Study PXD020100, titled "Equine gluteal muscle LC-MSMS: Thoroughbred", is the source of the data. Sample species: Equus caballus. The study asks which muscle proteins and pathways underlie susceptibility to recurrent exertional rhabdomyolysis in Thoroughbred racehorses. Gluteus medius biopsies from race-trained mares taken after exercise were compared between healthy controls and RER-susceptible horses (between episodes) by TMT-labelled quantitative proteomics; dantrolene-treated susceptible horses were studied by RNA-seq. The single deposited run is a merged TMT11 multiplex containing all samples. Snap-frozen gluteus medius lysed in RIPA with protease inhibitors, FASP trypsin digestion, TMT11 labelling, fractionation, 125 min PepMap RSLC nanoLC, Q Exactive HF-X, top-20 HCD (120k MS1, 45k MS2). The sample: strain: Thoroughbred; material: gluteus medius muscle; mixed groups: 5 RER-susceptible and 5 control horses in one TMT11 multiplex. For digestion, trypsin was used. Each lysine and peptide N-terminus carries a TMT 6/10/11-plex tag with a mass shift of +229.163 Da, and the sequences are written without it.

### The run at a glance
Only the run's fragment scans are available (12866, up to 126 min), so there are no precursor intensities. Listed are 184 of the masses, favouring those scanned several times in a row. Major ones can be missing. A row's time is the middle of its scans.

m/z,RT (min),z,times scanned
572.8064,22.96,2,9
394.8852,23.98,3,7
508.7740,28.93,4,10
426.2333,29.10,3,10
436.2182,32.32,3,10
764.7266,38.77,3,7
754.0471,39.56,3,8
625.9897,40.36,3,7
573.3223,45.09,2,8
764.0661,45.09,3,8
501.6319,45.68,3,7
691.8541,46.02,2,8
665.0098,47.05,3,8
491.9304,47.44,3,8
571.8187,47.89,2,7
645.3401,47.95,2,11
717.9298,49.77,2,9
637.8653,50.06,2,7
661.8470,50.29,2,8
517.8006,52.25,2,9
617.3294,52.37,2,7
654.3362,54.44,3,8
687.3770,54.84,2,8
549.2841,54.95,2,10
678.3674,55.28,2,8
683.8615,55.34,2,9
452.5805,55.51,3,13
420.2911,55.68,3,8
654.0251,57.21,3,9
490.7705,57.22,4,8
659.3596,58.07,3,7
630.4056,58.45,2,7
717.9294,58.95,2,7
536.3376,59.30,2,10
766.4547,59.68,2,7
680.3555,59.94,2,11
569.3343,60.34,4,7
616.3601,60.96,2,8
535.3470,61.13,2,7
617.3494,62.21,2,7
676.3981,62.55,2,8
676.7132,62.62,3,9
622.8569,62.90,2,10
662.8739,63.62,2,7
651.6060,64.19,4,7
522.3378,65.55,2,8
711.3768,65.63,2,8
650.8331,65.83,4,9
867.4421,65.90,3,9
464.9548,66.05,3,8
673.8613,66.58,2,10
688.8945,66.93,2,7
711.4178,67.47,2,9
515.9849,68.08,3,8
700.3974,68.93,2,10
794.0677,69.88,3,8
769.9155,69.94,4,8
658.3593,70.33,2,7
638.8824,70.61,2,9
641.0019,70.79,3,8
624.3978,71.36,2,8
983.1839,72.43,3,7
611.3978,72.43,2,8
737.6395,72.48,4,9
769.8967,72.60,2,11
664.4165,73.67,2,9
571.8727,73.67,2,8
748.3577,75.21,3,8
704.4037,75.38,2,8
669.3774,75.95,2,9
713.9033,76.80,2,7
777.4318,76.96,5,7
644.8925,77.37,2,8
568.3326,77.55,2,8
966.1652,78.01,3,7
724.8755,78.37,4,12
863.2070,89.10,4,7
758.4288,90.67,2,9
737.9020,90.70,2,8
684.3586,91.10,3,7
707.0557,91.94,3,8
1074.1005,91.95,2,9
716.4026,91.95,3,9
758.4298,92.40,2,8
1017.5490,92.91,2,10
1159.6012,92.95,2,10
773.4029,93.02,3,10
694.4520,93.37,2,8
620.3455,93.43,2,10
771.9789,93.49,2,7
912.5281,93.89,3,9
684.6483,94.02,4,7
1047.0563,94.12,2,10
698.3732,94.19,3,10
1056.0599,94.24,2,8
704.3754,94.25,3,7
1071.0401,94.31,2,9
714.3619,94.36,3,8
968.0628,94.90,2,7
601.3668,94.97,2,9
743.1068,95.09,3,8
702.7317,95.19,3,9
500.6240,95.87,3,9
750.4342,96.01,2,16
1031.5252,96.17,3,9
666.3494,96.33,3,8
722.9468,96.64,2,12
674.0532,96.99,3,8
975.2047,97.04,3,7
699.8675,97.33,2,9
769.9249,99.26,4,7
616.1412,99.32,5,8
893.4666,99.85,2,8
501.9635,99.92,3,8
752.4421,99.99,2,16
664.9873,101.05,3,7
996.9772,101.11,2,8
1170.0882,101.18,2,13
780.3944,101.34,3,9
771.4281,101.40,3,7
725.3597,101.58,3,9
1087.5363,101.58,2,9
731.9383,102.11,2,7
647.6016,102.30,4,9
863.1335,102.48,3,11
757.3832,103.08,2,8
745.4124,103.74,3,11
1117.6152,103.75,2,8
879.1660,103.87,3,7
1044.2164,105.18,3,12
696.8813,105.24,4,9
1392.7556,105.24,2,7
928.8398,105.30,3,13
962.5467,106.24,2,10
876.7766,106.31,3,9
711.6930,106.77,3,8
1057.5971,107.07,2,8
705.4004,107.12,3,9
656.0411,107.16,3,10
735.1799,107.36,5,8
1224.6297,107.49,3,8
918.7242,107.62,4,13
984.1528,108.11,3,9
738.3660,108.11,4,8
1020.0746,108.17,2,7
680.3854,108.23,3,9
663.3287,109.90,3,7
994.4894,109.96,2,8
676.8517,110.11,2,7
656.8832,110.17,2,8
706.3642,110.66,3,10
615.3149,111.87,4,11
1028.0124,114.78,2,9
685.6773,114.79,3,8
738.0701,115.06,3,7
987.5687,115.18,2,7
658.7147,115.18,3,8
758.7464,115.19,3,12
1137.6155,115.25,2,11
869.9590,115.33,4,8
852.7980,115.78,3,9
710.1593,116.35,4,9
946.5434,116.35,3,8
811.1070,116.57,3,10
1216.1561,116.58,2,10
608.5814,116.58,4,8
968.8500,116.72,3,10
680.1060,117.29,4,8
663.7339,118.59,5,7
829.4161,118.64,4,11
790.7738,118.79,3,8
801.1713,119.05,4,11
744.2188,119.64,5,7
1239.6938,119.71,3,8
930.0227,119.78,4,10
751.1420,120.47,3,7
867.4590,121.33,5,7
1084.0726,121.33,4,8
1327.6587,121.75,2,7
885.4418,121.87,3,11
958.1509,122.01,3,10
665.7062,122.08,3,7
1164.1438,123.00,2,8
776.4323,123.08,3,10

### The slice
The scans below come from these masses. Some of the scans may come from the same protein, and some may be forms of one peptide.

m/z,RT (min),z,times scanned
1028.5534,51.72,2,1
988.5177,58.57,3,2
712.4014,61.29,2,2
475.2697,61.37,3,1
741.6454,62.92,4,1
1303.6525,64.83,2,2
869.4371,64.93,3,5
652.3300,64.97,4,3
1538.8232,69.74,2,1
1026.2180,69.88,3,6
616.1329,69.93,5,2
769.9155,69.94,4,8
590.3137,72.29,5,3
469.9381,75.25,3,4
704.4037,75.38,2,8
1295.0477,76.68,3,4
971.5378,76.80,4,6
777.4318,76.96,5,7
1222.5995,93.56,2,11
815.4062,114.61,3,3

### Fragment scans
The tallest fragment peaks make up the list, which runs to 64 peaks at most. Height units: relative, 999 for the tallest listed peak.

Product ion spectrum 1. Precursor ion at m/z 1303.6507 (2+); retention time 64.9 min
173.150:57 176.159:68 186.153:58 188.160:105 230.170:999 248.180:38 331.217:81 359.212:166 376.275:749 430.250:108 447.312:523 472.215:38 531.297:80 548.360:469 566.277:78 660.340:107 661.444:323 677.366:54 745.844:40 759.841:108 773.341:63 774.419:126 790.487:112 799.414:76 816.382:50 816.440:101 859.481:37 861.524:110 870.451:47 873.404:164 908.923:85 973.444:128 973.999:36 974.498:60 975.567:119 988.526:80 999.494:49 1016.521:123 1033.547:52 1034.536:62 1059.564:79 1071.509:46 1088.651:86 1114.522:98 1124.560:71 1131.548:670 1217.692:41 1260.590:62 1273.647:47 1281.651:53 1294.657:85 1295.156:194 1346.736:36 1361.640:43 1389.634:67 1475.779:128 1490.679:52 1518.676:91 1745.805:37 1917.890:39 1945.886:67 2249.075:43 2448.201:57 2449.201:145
Fragment matches:
ion	m/z
cleaved tag	230.170
a1	331.217
b1	359.212
y1	376.275
b2	430.250
y2	447.312
RAED internal	472.215
b3	531.297
y3	548.360
b4	660.340
y4	661.444
b11^2	759.841
y5	790.487
b5-NH3	799.414
b12^2	816.382
b5	816.440
y6	861.524
b6-NH3	870.451
b13^2	873.404
b14^2	908.923
b15^2	973.444
y15^2	973.999
y15^2 isotope	974.498
y7	975.567
a7	988.526
b7-NH3	999.494
b7	1016.521
b17-H2O^2	1071.509
y8	1088.651
b8-NH3	1114.522
y18^2	1124.560
b8	1131.548
y9	1217.692
b9	1260.590
precursor-H2O^2	1294.657
precursor-NH3^2	1295.156
y10	1346.736
a10	1361.640
b10	1389.634
y11	1475.779
a11	1490.679
b11	1518.676
b13	1745.805
a15	1917.890
b15	1945.886
Call: EATERAEDEEEINAELTAK
Estimated probability: 0.99

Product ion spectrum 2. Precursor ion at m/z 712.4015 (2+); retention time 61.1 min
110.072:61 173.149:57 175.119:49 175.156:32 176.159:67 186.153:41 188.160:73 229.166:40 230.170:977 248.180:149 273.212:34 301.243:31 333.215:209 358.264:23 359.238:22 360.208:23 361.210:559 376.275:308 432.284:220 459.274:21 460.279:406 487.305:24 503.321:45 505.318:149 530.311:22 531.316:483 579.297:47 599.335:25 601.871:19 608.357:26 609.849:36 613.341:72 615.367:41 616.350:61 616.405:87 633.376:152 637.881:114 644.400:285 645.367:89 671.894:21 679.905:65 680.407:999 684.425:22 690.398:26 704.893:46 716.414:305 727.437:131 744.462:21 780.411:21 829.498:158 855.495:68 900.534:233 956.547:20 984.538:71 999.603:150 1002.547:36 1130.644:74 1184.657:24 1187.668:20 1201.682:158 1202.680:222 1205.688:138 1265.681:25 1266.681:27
Fragment matches:
ion	m/z
cleaved tag	230.170
a1	333.215
y1-H2O	358.264
b1	361.210
y1	376.275
a2	432.284
b2	460.279
y2-H2O	487.305
a3	503.321
y2	505.318
b3	531.316
y3-H2O	615.367
y3-NH3	616.350
a4	616.405
y3	633.376
b4	644.400
precursor-CH4SO^2	680.407
y4-CH4SO	716.414
b5-CH4SO	727.437
y4	780.411
y5-CH4SO	829.498
b6-CH4SO	855.495
y6-CH4SO	900.534
b7-CH4SO	984.538
y7-CH4SO	999.603
Call: MVALM(+15.99)QEK
Estimated probability: 0.99

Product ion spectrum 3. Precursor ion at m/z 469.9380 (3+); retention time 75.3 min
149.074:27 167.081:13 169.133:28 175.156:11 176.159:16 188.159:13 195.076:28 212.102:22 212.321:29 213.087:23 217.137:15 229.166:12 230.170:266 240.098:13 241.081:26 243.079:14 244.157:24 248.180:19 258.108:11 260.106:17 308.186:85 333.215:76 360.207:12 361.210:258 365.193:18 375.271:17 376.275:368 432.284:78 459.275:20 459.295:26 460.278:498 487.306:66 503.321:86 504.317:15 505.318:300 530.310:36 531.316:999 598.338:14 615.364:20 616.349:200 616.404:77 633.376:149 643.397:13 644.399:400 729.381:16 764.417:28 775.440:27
Against scan 2, this peptide measures about 16.00 Da lighter. The peaks in common include that scan's b1, b2, b3, b4, y1, y2 and y3. Shifted by that mass: scan 2's y4 to 764.417.
Fragment matches:
ion	m/z
cleaved tag	230.170
QE-H2O internal	240.098
y2-H2O^2	244.157
QE internal	258.108
MQ internal	260.106
y3-H2O^2	308.186
a1	333.215
b1	361.210
y1	376.275
a2	432.284
b2	460.278
y2-H2O	487.306
a3	503.321
y2	505.318
b3	531.316
y3-H2O	615.364
y3-NH3	616.349
a4	616.404
y3	633.376
b4	644.399
y4	764.417
b5	775.440
Call: MVALMQEK
Estimated probability: 0.99

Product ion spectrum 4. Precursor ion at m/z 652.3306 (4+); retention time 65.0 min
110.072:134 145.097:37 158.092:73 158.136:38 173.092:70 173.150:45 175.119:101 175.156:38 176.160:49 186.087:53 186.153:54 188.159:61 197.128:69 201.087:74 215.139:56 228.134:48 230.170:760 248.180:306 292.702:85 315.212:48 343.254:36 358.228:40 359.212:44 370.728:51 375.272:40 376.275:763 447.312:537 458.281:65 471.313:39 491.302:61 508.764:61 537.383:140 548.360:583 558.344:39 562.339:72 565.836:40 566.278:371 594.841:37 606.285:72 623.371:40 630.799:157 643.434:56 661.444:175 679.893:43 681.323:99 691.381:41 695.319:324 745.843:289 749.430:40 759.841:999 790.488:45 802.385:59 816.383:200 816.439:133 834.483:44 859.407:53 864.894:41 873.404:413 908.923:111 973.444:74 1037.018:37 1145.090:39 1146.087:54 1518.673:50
Same neutral mass as scan 1, in a different charge state and at about the same time. The peaks in common include scan 1's b13^2, b14^2, b15^2, y1, y2, y3, y4 and y5.
Fragment matches:
ion	m/z
AT-CO internal	145.097
NA-CO internal	158.092
AT internal	173.092
NA internal	186.087
LT-H2O internal	197.128
AE internal	201.087
LT internal	215.139
IN internal	228.134
cleaved tag	230.170
b1	359.212
y1	376.275
y2	447.312
b7^2	508.764
y3	548.360
b8^2	566.278
b9^2	630.799
y4-H2O	643.434
y4	661.444
b10^2	695.319
b11^2	759.841
y5	790.488
b12^2	816.383
b5	816.439
b13-NH3^2	864.894
b13^2	873.404
b14^2	908.923
b15^2	973.444
b11	1518.673
Call: EATERAEDEEEINAELTAK
Estimated probability: 0.99

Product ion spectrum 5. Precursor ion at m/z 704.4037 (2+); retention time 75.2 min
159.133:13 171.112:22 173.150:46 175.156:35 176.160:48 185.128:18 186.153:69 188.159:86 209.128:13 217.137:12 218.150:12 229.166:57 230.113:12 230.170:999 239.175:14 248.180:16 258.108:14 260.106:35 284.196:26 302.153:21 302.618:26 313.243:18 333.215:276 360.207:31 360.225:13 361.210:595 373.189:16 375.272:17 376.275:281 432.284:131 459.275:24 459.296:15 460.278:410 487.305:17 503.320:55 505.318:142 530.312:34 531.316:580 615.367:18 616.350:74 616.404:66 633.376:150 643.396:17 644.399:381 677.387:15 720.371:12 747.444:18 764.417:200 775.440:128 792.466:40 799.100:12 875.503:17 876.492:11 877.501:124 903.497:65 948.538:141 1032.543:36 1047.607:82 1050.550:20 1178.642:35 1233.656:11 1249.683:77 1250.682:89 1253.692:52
The same neutral mass as scan 3, in a different charge state and at about the same time. The peaks in common include that scan's b2, b3, b4, b5, y1, y2, y3 and y4.
Fragment matches:
ion	m/z
VA internal	171.112
AL internal	185.128
QE-CO internal	230.113
cleaved tag	230.170
QE internal	258.108
MQ internal	260.106
VAL internal	284.196
a1	333.215
b1	361.210
LMQ internal	373.189
y1	376.275
a2	432.284
b2	460.278
y2-H2O	487.305
a3	503.320
y2	505.318
b3	531.316
y3-H2O	615.367
y3-NH3	616.350
a4	616.404
y3	633.376
b4	644.399
a5	747.444
y4	764.417
b5	775.440
a6	875.503
y5	877.501
b6	903.497
y6	948.538
b7	1032.543
y7	1047.607
Call: MVALMQEK
Estimated probability: 0.99

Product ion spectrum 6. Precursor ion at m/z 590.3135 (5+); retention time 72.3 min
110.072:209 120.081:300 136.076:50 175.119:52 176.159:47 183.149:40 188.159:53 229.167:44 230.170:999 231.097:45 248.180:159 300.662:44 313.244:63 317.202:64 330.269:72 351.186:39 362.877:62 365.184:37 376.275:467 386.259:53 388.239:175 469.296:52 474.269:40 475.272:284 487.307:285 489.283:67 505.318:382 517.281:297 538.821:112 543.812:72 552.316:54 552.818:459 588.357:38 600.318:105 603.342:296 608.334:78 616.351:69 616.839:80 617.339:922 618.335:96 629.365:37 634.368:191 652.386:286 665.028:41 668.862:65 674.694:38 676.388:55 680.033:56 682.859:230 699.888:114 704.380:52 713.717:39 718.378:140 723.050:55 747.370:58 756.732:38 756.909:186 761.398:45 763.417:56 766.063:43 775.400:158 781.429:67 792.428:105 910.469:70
Fragment matches:
ion	m/z
immonium F	120.081
cleaved tag	230.170
ET internal	231.097
b1	317.202
y1	376.275
b2	388.239
y2-H2O	487.307
a3	489.283
y2	505.318
b3	517.281
b6-H2O^2	543.812
b6^2	552.818
TEK internal	588.357
b4-H2O	600.318
b7-H2O^2	608.334
EKE internal	616.351
b7^2	617.339
b4	618.335
y6^2	634.368
y3	652.386
b12^3	680.033
b8^2	682.859
y7^2	699.888
b9^2	718.378
b13^3	723.050
b5	747.370
y8^2	756.909
y4-H2O	763.417
b14^3	766.063
b10^2	775.400
y4	781.429
y9^2	792.428
y5	910.469
Call: SAETEKEMANMKEEFEK
Estimated probability: 0.99

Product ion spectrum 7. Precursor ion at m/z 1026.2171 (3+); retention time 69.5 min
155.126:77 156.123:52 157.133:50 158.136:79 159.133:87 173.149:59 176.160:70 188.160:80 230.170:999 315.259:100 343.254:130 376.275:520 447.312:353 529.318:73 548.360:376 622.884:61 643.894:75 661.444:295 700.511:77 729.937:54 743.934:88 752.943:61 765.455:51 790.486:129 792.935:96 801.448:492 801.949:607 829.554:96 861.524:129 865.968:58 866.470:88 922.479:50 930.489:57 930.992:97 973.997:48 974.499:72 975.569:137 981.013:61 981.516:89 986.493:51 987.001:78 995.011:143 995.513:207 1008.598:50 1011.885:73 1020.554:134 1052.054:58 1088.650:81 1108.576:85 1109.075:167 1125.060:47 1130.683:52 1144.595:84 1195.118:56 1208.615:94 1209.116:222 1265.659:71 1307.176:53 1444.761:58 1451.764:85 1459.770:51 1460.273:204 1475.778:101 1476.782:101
Against scan 4, the neutral mass is about 470.34 Da heavier. The peaks in common include scan 4's y1, y2, y3, y4 and y5. Moved by the same mass, divided by the ion's charge: that scan's b1 to 829.554 (b3 here), b7^2 to 743.934 (b9^2 here), b8^2 to 801.448 (b10^2 here), b9^2 to 865.968 (b11^2 here), b10^2 to 930.489 (b12^2 here).
Fragment matches:
ion	m/z
cleaved tag	230.170
a1	315.259
b1	343.254
y1	376.275
y2	447.312
y3	548.360
b7^2	643.894
y4	661.444
b2	700.511
b9^2	743.934
y5	790.486
b10-NH3^2	792.935
b10^2	801.448
b10^2 isotope	801.949
b3	829.554
y6	861.524
b11^2	865.968
b11^2 isotope	866.470
b12^2	930.489
b12^2 isotope	930.992
y15^2	973.997
y15^2 isotope	974.499
y7	975.569
b13-NH3^2	986.493
b13-NH3^2 isotope	987.001
b13^2	995.011
b13^2 isotope	995.513
precursor-NH3^3	1020.554
y8	1088.650
b15^2	1108.576
b15^2 isotope	1109.075
b6	1130.683
b17^2	1208.615
b17^2 isotope	1209.116
b19-NH3^2	1307.176
y11	1475.778
y11 isotope	1476.782
Call: IKEATERAEDEEEINAELTAK
Estimated probability: 0.99

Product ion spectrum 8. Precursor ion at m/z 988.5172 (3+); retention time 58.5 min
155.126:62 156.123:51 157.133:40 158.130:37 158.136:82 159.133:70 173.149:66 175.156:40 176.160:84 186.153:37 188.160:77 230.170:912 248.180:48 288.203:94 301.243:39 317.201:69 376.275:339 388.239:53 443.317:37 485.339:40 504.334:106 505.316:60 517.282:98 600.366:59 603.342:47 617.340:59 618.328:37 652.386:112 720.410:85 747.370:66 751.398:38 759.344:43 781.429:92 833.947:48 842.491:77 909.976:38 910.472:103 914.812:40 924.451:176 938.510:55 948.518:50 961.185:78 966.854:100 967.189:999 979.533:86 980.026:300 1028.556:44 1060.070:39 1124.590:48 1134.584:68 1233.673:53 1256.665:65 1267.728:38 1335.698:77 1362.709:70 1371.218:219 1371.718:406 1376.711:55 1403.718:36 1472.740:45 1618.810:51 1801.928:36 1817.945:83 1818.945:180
Relative to scan 6, the neutral mass is about 16.00 Da heavier. The peaks in common include that scan's b4, b5, b7^2, y1, y2, y3, y4 and y5.
Fragment matches:
ion	m/z
cleaved tag	230.170
b1	317.201
y1	376.275
b2	388.239
y2	505.316
b3	517.282
b7^2	617.340
b4	618.328
y3	652.386
b5	747.370
y4	781.429
y5	910.472
precursor-CH4SO^3	967.189
b7	1233.673
y6	1267.728
Call: SAETEKEM(+15.99)ANMKEEFEK
Estimated probability: 0.60
Competing matches: SAETEKEMANM(+15.99)KEEFEK (confidence 0.40)
These differ only in where the modification sits.
Probable co-eluting peptide: VRDLEGEVESEQK, 2+, precursor 988.54. Ions: b2 485.339, y2 504.334, b3 600.366, y4 720.410, b5 842.491, y6 948.518, b7 1028.556, y8 1134.584, b9 1256.665, y10 1376.711, b11 1472.740

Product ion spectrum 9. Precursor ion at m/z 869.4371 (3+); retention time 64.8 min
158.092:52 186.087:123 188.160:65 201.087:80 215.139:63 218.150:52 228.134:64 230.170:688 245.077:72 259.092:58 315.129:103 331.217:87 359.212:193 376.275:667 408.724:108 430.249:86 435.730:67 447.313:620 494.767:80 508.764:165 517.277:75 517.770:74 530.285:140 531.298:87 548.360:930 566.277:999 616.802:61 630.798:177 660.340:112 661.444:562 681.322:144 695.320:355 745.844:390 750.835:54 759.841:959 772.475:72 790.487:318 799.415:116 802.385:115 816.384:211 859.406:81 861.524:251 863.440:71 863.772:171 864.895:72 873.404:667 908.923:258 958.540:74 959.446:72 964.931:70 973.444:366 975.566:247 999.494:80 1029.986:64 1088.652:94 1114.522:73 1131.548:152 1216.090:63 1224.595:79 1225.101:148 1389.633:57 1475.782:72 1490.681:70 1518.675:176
Same neutral mass as scan 1, in a different charge state and at about the same time. Shared peaks include scan 1's y2, y3, y4, y5, y6, y7, y8 and y11.
Fragment matches:
ion	m/z
NA-CO internal	158.092
NA internal	186.087
AE internal	201.087
LT internal	215.139
IN internal	228.134
cleaved tag	230.170
ED internal	245.077
EE internal	259.092
NAE internal	315.129
a1	331.217
b1	359.212
y1	376.275
b5^2	408.724
b2	430.249
b6-NH3^2	435.730
y2	447.313
b7^2	508.764
b3	531.298
y3	548.360
b8^2	566.277
b9^2	630.798
b4	660.340
y4	661.444
b10^2	695.320
b11-H2O^2	750.835
b11^2	759.841
y5-H2O	772.475
y5	790.487
b5-NH3	799.415
b12^2	816.384
y6	861.524
precursor-H2O^3	863.440
precursor-NH3^3	863.772
b13-NH3^2	864.895
b13^2	873.404
b14^2	908.923
y7-NH3	958.540
b15-NH3^2	964.931
b15^2	973.444
y7	975.566
b7-NH3	999.494
b16^2	1029.986
y8	1088.652
b8-NH3	1114.522
b8	1131.548
b10	1389.633
y11	1475.782
a11	1490.681
b11	1518.675
Call: EATERAEDEEEINAELTAK
Estimated probability: 0.99

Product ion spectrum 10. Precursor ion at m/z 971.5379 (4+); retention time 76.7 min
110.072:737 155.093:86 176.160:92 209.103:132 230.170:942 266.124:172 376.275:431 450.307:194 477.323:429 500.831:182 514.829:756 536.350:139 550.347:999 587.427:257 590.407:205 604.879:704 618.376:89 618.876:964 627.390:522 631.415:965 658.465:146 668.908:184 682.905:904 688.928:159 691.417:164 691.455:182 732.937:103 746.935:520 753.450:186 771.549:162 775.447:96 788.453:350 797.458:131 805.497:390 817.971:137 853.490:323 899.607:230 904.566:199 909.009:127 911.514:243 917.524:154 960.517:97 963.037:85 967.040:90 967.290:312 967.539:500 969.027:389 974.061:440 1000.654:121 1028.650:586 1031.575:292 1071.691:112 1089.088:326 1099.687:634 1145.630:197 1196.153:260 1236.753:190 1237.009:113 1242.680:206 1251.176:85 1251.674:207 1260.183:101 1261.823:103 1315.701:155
Fragment matches:
ion	m/z
immonium H	110.072
AH internal	209.103
cleaved tag	230.170
HQ internal	266.124
y1	376.275
b4^2	450.307
y2	477.323
b5^2	514.829
b6^2	550.347
b1	587.427
y3	590.407
b7^2	618.876
y7^2	631.415
b2	658.465
b8^2	682.905
y8^2	688.928
y4	691.455
b9^2	746.935
y9^2	753.450
b3	771.549
b10-H2O^2	788.453
b10^2	797.458
y5	805.497
y10^2	817.971
y11^2	853.490
b4	899.607
y6	904.566
y12-NH3^2	909.009
b12^2	911.514
y12^2	917.524
b13-NH3^2	960.517
precursor-H2O^4	967.040
precursor-NH3^4	967.290
precursor-NH3^4 isotope	967.539
b13^2	969.027
y13^2	974.061
a5	1000.654
b5	1028.650
y14^2	1031.575
a6	1071.691
y15^2	1089.088
b6	1099.687
y16^2	1145.630
y17^2	1196.153
b7	1236.753
y18-H2O^2	1251.176
y18-NH3^2	1251.674
y18^2	1260.183
y7	1261.823
y19-NH3^2	1315.701
Call: KALQEAHQQTLDDLQAEEDKVNTLTK
Estimated probability: 0.99

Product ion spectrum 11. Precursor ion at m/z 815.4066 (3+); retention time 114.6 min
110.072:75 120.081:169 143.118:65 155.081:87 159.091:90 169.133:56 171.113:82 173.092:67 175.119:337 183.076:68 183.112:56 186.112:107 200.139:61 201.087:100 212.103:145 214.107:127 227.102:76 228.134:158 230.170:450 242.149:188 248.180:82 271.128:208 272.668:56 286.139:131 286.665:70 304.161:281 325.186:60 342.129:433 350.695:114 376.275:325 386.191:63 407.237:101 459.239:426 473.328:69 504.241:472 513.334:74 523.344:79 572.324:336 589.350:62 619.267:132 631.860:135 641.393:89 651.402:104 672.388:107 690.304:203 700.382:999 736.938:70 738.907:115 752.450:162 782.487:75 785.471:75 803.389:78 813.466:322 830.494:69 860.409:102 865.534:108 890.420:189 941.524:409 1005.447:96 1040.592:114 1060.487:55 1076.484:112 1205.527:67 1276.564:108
Fragment matches:
ion	m/z
AE-CO internal	173.092
y1	175.119
AE-H2O internal	183.076
QV-CO internal	200.139
AE internal	201.087
QV internal	228.134
cleaved tag	230.170
LQ internal	242.149
y2	304.161
b2	459.239
y4	504.241
b3	572.324
y5	619.267
a4	672.388
y6	690.304
b4	700.382
a5	785.471
y7	803.389
b5	813.466
y8	890.420
b6	941.524
y9	1005.447
b7	1040.592
y10	1076.484
y11	1205.527
y12	1276.564
Call: NDLQLQVQAEADSLADAEER
Estimated probability: 0.99

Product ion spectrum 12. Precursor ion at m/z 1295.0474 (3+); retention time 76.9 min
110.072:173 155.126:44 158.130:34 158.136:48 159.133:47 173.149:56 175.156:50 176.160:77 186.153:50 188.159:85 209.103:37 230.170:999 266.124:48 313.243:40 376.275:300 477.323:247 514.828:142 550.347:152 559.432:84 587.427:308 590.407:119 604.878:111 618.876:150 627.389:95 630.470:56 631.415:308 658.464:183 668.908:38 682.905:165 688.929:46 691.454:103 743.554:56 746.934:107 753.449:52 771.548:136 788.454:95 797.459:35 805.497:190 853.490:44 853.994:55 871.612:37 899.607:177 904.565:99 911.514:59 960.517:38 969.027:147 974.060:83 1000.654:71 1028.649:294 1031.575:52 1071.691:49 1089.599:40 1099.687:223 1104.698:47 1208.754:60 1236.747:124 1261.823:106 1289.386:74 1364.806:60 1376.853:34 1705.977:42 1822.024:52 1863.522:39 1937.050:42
The same neutral mass as scan 10, at another charge and at about the same time. Recurring here: scan 10's y6, y7, y7^2, y8^2, y9^2, y11^2, y13^2 and y14^2.
Fragment matches:
ion	m/z
immonium H	110.072
AH internal	209.103
cleaved tag	230.170
HQ internal	266.124
y1	376.275
y2	477.323
b5^2	514.828
b6^2	550.347
a1	559.432
b1	587.427
y3	590.407
b7^2	618.876
a2	630.470
y7^2	631.415
b2	658.464
b8^2	682.905
y8^2	688.929
y4	691.454
a3	743.554
b9^2	746.934
y9^2	753.449
b3	771.548
b10-H2O^2	788.454
b10^2	797.459
y5	805.497
y11^2	853.490
b11^2	853.994
a4	871.612
b4	899.607
y6	904.565
b12^2	911.514
b13-NH3^2	960.517
b13^2	969.027
y13^2	974.060
a5	1000.654
b5	1028.649
y14^2	1031.575
a6	1071.691
b15^2	1089.599
b6	1099.687
a7	1208.754
b7	1236.747
y7	1261.823
precursor-NH3^3	1289.386
b8	1364.806
y8	1376.853
y11	1705.977
b12	1822.024
b13	1937.050
Call: KALQEAHQQTLDDLQAEEDKVNTLTK
Estimated probability: 0.99

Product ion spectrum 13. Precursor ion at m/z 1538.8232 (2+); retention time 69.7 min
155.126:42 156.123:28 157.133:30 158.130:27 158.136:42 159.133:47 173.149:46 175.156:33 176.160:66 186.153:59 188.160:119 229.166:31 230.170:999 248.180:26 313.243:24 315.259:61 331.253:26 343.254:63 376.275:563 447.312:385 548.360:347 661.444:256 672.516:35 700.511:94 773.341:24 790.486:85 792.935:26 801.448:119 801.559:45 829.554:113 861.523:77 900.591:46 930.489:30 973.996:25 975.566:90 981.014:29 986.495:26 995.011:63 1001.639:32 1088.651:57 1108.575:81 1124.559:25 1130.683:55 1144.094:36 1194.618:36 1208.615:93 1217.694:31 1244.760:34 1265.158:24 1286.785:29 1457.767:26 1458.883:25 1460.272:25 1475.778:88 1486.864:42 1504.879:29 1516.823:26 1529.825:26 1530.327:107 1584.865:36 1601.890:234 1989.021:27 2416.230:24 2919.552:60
The same neutral mass as scan 7, at another charge and at about the same time. Shared peaks include scan 7's y3, y4, y5, y6, y7, y8, y11 and y15^2.
Fragment matches:
ion	m/z
cleaved tag	230.170
a1	315.259
b1	343.254
y1	376.275
y2	447.312
y3	548.360
y4	661.444
a2	672.516
b2	700.511
y5	790.486
b10-NH3^2	792.935
b10^2	801.448
a3	801.559
b3	829.554
y6	861.523
b4	900.591
b12^2	930.489
y15^2	973.996
y7	975.566
b13-NH3^2	986.495
b13^2	995.011
b5	1001.639
y8	1088.651
b15^2	1108.575
y18^2	1124.559
b6	1130.683
b16^2	1144.094
b17^2	1208.615
y9	1217.694
b18^2	1265.158
b7	1286.785
y11-H2O	1457.767
y11	1475.778
b9	1486.864
precursor-H2O^2	1529.825
precursor-NH3^2	1530.327
b10-NH3	1584.865
b10	1601.890
b13	1989.021
b17	2416.230
Call: IKEATERAEDEEEINAELTAK
Estimated probability: 0.99

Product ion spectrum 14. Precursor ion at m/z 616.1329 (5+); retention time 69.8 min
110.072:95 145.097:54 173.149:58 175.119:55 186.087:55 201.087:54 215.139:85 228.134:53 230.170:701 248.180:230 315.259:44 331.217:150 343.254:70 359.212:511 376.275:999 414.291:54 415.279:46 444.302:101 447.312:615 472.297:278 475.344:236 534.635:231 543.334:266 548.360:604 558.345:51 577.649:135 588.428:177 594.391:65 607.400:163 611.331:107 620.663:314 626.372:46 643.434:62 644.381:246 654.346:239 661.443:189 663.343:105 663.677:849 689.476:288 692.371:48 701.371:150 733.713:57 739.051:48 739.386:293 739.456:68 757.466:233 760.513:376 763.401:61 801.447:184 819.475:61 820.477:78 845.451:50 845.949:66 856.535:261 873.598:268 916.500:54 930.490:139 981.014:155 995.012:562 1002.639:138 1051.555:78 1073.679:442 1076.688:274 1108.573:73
The same neutral mass as scan 7, at another charge and at about the same time. The peaks in common include scan 7's b10^2, b12^2, b13^2, b15^2, y1, y2, y3 and y4.
Fragment matches:
ion	m/z
NA internal	186.087
EA internal	201.087
LT internal	215.139
IN internal	228.134
cleaved tag	230.170
a1	315.259
b1	343.254
y1	376.275
b3^2	415.279
y2	447.312
b10^3	534.635
y3	548.360
KEA internal	558.345
b11^3	577.649
b12^3	620.663
y4-H2O	643.434
y4	661.443
b13^3	663.677
b14^3	701.371
b15^3	739.386
b10^2	801.447
b12^2	930.490
b13^2	995.012
b14^2	1051.555
b15^2	1108.573
Call: IKEATERAEDEEEINAELTAK
Estimated probability: 0.98
Probable co-eluting peptide: EIATLVK, 2+, precursor 616.40. Ions: b2 472.297, y2 475.344, b3 543.334, y3 588.428, b4 644.381, y4 689.476, b5 757.466, y5 760.513, b6 856.535, y6 873.598

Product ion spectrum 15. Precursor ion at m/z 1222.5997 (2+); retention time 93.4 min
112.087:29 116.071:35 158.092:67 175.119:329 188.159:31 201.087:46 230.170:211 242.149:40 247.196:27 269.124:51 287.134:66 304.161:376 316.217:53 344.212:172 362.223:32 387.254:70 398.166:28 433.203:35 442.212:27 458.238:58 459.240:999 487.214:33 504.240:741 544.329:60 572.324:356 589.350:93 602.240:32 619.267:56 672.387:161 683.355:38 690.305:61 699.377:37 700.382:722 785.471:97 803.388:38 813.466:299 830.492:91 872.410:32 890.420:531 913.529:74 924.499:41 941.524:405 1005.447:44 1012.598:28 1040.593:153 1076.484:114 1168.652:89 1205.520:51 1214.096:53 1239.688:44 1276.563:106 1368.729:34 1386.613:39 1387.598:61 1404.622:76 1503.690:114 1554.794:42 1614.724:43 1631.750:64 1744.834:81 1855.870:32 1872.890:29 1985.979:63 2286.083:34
Same neutral mass as scan 11, in a different charge state, but 21 min earlier. Recurring here: that scan's y5, y6, y7, y8, y9, y10, y11 and y12.
Fragment matches:
ion	m/z
immonium R-NH3	112.087
y1-NH3	158.092
y1	175.119
AE internal	201.087
cleaved tag	230.170
LQ internal	242.149
y2-NH3	287.134
y2	304.161
a1	316.217
b1	344.212
y3	433.203
b2-NH3	442.212
b2	459.240
y4-NH3	487.214
y4	504.240
a3	544.329
b3	572.324
y5-NH3	602.240
y5	619.267
a4	672.387
b4-NH3	683.355
y6	690.305
b4	700.382
a5	785.471
y7	803.388
b5	813.466
y8-H2O	872.410
y8	890.420
a6	913.529
b6-NH3	924.499
b6	941.524
y9	1005.447
a7	1012.598
b7	1040.593
y10	1076.484
b8	1168.652
y11	1205.520
precursor-NH3^2	1214.096
b9	1239.688
y12	1276.563
b10	1368.729
y13-H2O	1386.613
y13-NH3	1387.598
y13	1404.622
y14	1503.690
b12	1554.794
y15-NH3	1614.724
y15	1631.750
y16	1744.834
y17-NH3	1855.870
y17	1872.890
y18	1985.979
Call: NDLQLQVQAEADSLADAEER
Estimated probability: 0.99

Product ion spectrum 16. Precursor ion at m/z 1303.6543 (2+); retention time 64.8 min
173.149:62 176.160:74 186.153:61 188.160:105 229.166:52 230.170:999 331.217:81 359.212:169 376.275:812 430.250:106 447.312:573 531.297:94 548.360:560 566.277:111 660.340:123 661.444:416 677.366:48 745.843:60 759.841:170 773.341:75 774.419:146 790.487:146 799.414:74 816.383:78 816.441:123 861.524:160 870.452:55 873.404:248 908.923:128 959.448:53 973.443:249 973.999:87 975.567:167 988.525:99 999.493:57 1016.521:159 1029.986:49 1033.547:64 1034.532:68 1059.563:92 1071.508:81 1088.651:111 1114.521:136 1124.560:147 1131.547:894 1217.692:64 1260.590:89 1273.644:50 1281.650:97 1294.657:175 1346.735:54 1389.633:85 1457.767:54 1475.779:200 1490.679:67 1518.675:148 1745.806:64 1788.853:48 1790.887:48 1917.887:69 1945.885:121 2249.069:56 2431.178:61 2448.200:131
Same neutral mass as scan 4, at another charge and at about the same time. Shared peaks include that scan's b13^2, b14^2, b15^2, y1, y2, y3, y4 and y5.
Fragment matches:
ion	m/z
cleaved tag	230.170
a1	331.217
b1	359.212
y1	376.275
b2	430.250
y2	447.312
b3	531.297
y3	548.360
b4	660.340
y4	661.444
b11^2	759.841
y5	790.487
b5-NH3	799.414
b12^2	816.383
b5	816.441
y6	861.524
b6-NH3	870.452
b13^2	873.404
b14^2	908.923
b15^2	973.443
y15^2	973.999
y7	975.567
a7	988.525
b7-NH3	999.493
b7	1016.521
b16^2	1029.986
b17-H2O^2	1071.508
y8	1088.651
b8-NH3	1114.521
y18^2	1124.560
b8	1131.547
y9	1217.692
b9	1260.590
precursor-H2O^2	1294.657
y10	1346.735
b10	1389.633
y11-H2O	1457.767
y11	1475.779
a11	1490.679
b11	1518.675
b13	1745.806
y14	1790.887
a15	1917.887
b15	1945.885
Call: EATERAEDEEEINAELTAK
Estimated probability: 0.99

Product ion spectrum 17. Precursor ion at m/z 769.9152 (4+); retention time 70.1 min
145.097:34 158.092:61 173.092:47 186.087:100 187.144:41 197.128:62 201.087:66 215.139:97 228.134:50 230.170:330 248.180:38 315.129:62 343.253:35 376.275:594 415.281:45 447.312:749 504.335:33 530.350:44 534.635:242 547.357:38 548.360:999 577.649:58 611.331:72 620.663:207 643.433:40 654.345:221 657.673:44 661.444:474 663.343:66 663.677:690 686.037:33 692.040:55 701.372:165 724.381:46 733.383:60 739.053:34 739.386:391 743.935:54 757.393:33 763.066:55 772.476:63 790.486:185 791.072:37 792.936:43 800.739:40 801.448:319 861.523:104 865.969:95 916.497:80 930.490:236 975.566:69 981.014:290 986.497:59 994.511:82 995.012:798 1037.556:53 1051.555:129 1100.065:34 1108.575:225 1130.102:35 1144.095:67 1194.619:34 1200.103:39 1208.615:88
The same neutral mass as scan 13, in a different charge state and at about the same time. The peaks in common include that scan's b17^2, y1, y2, y3, y4, y5, y6 and y7.
Fragment matches:
ion	m/z
AT-CO internal	145.097
NA-CO internal	158.092
AT internal	173.092
NA internal	186.087
LT-CO internal	187.144
LT-H2O internal	197.128
EA internal	201.087
LT internal	215.139
IN internal	228.134
cleaved tag	230.170
NAE internal	315.129
b1	343.253
y1	376.275
b3^2	415.281
y2	447.312
y3-H2O	530.350
b10^3	534.635
y3	548.360
b11^3	577.649
b12^3	620.663
y4-H2O	643.433
y4	661.444
b13^3	663.677
b14^3	701.372
b15^3	739.386
b9^2	743.935
b16^3	763.066
y5-H2O	772.476
y5	790.486
b10-NH3^2	792.936
b10^2	801.448
y6	861.523
b11^2	865.969
b12^2	930.490
y7	975.566
b13-NH3^2	986.497
b13^2	995.012
b14^2	1051.555
b15-NH3^2	1100.065
b15^2	1108.575
b16^2	1144.095
b17-NH3^2	1200.103
b17^2	1208.615
Call: IKEATERAEDEEEINAELTAK
Estimated probability: 0.99

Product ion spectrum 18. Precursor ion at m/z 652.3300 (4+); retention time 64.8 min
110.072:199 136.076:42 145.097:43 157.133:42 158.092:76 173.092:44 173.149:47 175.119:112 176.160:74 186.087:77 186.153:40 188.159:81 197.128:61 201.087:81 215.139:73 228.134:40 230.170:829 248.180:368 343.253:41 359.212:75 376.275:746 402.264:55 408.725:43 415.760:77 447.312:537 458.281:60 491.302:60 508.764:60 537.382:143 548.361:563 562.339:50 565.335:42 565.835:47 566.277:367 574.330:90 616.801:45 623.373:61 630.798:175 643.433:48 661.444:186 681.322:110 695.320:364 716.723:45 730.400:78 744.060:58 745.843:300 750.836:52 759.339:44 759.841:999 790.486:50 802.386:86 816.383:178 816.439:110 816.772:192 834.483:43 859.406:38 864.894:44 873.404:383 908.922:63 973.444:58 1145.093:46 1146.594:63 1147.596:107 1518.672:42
Same neutral mass as scan 9, at another charge and at about the same time. The peaks in common include scan 9's b13^2, b14^2, b15^2, y1, y2, y3, y4 and y5.
Fragment matches:
ion	m/z
AT-CO internal	145.097
NA-CO internal	158.092
AT internal	173.092
NA internal	186.087
LT-H2O internal	197.128
AE internal	201.087
LT internal	215.139
IN internal	228.134
cleaved tag	230.170
b1	359.212
y1	376.275
b5^2	408.725
y2	447.312
b7^2	508.764
y3	548.361
b8^2	566.277
b9^2	630.798
y4-H2O	643.433
y4	661.444
b10^2	695.320
b11-H2O^2	750.836
b11^2	759.841
y5	790.486
b12^2	816.383
b5	816.439
b13-NH3^2	864.894
b13^2	873.404
b14^2	908.922
b15^2	973.444
b11	1518.672
Call: EATERAEDEEEINAELTAK
Estimated probability: 0.99

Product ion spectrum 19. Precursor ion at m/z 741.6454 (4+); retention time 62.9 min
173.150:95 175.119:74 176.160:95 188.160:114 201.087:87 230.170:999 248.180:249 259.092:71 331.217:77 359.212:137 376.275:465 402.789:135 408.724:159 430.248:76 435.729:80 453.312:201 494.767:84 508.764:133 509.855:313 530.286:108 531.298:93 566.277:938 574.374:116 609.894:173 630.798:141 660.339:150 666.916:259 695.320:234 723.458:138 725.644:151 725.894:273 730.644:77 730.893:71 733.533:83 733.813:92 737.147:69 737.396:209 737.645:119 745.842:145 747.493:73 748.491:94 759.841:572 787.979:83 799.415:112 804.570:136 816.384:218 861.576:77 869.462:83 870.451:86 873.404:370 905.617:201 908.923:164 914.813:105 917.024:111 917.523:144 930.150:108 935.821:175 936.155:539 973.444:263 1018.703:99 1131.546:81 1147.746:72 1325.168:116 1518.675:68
Compared with scan 16, this peptide measures about 357.26 Da heavier. Recurring here: scan 16's b8, b11, b11^2, b12^2, b13^2, b14^2, b15^2 and y1. Shifted by that mass: that scan's y2 to 804.570 (y3 here), y3 to 905.617 (y4 here), y4 to 1018.703 (y5 here), y5 to 1147.746 (y6 here).
Fragment matches:
ion	m/z
AE internal	201.087
cleaved tag	230.170
EE internal	259.092
a1	331.217
b1	359.212
y1	376.275
y3^2	402.789
b5^2	408.724
b2	430.248
b6-NH3^2	435.729
y4^2	453.312
b7^2	508.764
y5^2	509.855
b3	531.298
b8^2	566.277
y6^2	574.374
y7^2	609.894
b9^2	630.798
b4	660.339
y8^2	666.916
b10^2	695.320
y9^2	723.458
y2	733.533
precursor-H2O^4	737.147
precursor-NH3^4	737.396
precursor-NH3^4 isotope	737.645
b11^2	759.841
y10^2	787.979
b5-NH3	799.415
y3	804.570
b12^2	816.384
b6-H2O	869.462
b6-NH3	870.451
b13^2	873.404
y4	905.617
b14^2	908.923
y12^2	917.024
y12^2 isotope	917.523
b15^2	973.444
y5	1018.703
b8	1131.546
y6	1147.746
b11	1518.675
Call: EATERAEDEEEINAELTAKK
Estimated probability: 0.99

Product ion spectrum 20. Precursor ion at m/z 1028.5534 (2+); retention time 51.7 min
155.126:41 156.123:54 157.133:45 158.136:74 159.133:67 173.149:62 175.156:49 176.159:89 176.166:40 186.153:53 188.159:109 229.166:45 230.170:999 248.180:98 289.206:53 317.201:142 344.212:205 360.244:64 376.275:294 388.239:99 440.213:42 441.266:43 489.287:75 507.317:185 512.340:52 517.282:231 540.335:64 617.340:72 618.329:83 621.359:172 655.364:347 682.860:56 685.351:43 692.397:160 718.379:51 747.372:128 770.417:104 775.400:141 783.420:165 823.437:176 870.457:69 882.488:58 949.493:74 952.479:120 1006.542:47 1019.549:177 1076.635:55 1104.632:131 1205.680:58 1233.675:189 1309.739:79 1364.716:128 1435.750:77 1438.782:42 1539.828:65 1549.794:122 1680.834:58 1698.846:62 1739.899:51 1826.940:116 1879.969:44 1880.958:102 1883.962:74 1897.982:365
Relative to scan 6, this peptide measures about 891.44 Da lighter. Recurring here: scan 6's b3, b4, b5, b7^2, b8^2, b9^2, b10^2 and y1.
Fragment matches:
ion	m/z
cleaved tag	230.170
a1	289.206
b1	317.201
a2	360.244
y1	376.275
b2	388.239
a3	489.287
y2	507.317
b3	517.282
b7^2	617.340
b4	618.329
y3	621.359
b8^2	682.860
y4	692.397
b9^2	718.379
b5	747.372
y9^2	770.417
b10^2	775.400
y5	823.437
y11^2	870.457
y6	952.479
precursor-H2O^2	1019.549
a6	1076.635
b6	1104.632
a7	1205.680
b7	1233.675
y7	1309.739
b8	1364.716
b9	1435.750
y8	1438.782
y9	1539.828
b10	1549.794
b11	1680.834
y11	1739.899
Call: SAETEKEMANMK
Estimated probability: 0.99

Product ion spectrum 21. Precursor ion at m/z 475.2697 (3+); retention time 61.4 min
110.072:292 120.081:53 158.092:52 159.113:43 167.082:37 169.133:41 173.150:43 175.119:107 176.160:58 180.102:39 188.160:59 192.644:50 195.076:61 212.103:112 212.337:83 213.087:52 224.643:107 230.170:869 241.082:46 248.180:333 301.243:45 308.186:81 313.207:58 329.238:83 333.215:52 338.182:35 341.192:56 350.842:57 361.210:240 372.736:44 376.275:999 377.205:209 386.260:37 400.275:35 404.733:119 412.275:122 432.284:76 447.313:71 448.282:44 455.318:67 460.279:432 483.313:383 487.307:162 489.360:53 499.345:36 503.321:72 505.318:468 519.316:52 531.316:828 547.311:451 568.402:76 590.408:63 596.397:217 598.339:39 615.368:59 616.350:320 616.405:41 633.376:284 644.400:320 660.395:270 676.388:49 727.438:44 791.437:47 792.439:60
Same neutral mass as scan 2, at another charge and at about the same time. The peaks in common include that scan's b1, b2, b3, b4, y1, y2 and y3.
Fragment matches:
ion	m/z
cleaved tag	230.170
y3-H2O^2	308.186
a1	333.215
b1	361.210
y1	376.275
a2	432.284
b2	460.279
y2-H2O	487.307
a3	503.321
y2	505.318
b3	531.316
y3-H2O	615.368
y3-NH3	616.350
a4	616.405
y3	633.376
b4	644.400
b5-CH4SO	727.438
b5	791.437
Call: MVALM(+15.99)QEK
Estimated probability: 0.99

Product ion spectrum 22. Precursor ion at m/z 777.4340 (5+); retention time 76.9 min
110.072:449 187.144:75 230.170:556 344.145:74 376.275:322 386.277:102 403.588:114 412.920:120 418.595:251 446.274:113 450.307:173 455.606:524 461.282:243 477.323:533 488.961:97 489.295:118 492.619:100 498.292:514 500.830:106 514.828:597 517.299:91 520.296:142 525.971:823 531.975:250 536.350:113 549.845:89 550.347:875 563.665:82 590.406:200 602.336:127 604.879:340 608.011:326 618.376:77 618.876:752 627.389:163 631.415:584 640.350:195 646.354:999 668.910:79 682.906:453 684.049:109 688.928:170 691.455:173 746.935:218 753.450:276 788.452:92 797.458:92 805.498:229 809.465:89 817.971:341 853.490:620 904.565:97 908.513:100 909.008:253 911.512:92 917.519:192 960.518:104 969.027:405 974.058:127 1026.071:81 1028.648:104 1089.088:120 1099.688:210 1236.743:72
Same neutral mass as scan 10, at another charge and at about the same time. Shared peaks include scan 10's y7^2, y8^2, y9^2, y10^2, y11^2, y12^2, y13^2 and y15^2.
Fragment matches:
ion	m/z
immonium H	110.072
cleaved tag	230.170
LDD internal	344.145
y1	376.275
b3^2	386.277
b7^3	412.920
b4^2	450.307
b8^3	455.606
y2	477.323
b9^3	498.292
b5^2	514.828
b10^3	531.975
b6^2	550.347
y3	590.406
EDK internal	602.336
b12^3	608.011
b7^2	618.876
y7^2	631.415
b13^3	646.354
b8^2	682.906
b14^3	684.049
y8^2	688.928
y4	691.455
b9^2	746.935
y9^2	753.450
b10-H2O^2	788.452
b10^2	797.458
y5	805.498
y10-NH3^2	809.465
y10^2	817.971
y11^2	853.490
y6	904.565
y12-H2O^2	908.513
y12-NH3^2	909.008
b12^2	911.512
y12^2	917.519
b13-NH3^2	960.518
b13^2	969.027
y13^2	974.058
b5	1028.648
y15^2	1089.088
b6	1099.688
b7	1236.743
Call: KALQEAHQQTLDDLQAEEDKVNTLTK
Estimated probability: 0.99

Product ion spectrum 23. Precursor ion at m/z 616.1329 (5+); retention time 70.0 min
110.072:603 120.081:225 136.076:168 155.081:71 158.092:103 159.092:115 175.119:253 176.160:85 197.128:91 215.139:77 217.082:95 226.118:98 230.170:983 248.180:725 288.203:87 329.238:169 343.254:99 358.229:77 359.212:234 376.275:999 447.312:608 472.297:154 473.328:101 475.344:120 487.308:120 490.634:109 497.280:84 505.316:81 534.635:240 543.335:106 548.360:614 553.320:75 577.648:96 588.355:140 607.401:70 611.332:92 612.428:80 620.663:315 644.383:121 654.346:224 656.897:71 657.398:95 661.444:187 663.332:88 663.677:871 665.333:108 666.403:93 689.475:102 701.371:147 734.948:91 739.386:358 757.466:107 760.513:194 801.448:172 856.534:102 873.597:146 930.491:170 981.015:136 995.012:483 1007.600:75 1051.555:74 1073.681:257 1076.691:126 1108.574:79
Same precursor as scan 14 and at about the same time. The peaks in common include that scan's b14^2, b14^3, b15^2, b15^3, y1, y2, y3 and y4.
Fragment matches:
ion	m/z
LT-H2O internal	197.128
LT internal	215.139
cleaved tag	230.170
b1	343.254
y1	376.275
y2	447.312
KE internal	487.308
b10^3	534.635
y3	548.360
b11^3	577.648
b12^3	620.663
y4	661.444
b13^3	663.677
b14^3	701.371
b15^3	739.386
b10^2	801.448
b12^2	930.491
b13^2	995.012
b14^2	1051.555
b15^2	1108.574
Call: IKEATERAEDEEEINAELTAK
Estimated probability: 0.98
Probable co-eluting peptide: EIATLVK, 2+, precursor 616.40. Ions: b2 472.297, y2 475.344, b3 543.335, b4 644.383, y4 689.475, b5 757.466, y5 760.513, b6 856.534, y6 873.597

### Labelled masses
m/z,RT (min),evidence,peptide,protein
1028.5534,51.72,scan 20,SAETEKEMANMK,MYH1
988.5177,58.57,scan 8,SAETEKEM(+15.99)ANMKEEFEK (site uncertain),MYH1
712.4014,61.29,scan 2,MVALM(+15.99)QEK,MYH1
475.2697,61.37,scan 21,MVALM(+15.99)QEK,MYH1
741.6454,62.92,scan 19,EATERAEDEEEINAELTAKK,MYH1
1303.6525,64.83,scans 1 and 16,EATERAEDEEEINAELTAK,MYH1
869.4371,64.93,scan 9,EATERAEDEEEINAELTAK,MYH1
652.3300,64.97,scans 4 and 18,EATERAEDEEEINAELTAK,MYH1
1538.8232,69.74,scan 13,IKEATERAEDEEEINAELTAK,MYH1
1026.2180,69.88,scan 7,IKEATERAEDEEEINAELTAK,MYH1
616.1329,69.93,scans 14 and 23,IKEATERAEDEEEINAELTAK,MYH1
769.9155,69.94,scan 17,IKEATERAEDEEEINAELTAK,MYH1
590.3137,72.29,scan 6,SAETEKEMANMKEEFEK,MYH1
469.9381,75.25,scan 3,MVALMQEK,MYH1
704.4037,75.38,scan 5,MVALMQEK,MYH1
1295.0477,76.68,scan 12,KALQEAHQQTLDDLQAEEDKVNTLTK,MYH1 (or a close relative)
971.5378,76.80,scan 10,KALQEAHQQTLDDLQAEEDKVNTLTK,MYH1 (or a close relative)
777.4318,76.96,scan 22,KALQEAHQQTLDDLQAEEDKVNTLTK,MYH1 (or a close relative)
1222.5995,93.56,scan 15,NDLQLQVQAEADSLADAEER,MYH1
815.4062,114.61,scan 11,NDLQLQVQAEADSLADAEER,MYH1

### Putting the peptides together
- Scans 1, 2, 3, 4, 5, 6, 7, 8, 9, 10, 11, 12, 13, 14, 15, 16, 17, 18, 19, 20, 21, 22 and 23: 8 peptides of Myosin-1 (MYH1, Q8MJV0). These scans cover residues 845-861, 880-907, 922-943 and 1000-1025 of its 1938 residues. 1 of the peptides could also come from a close relative.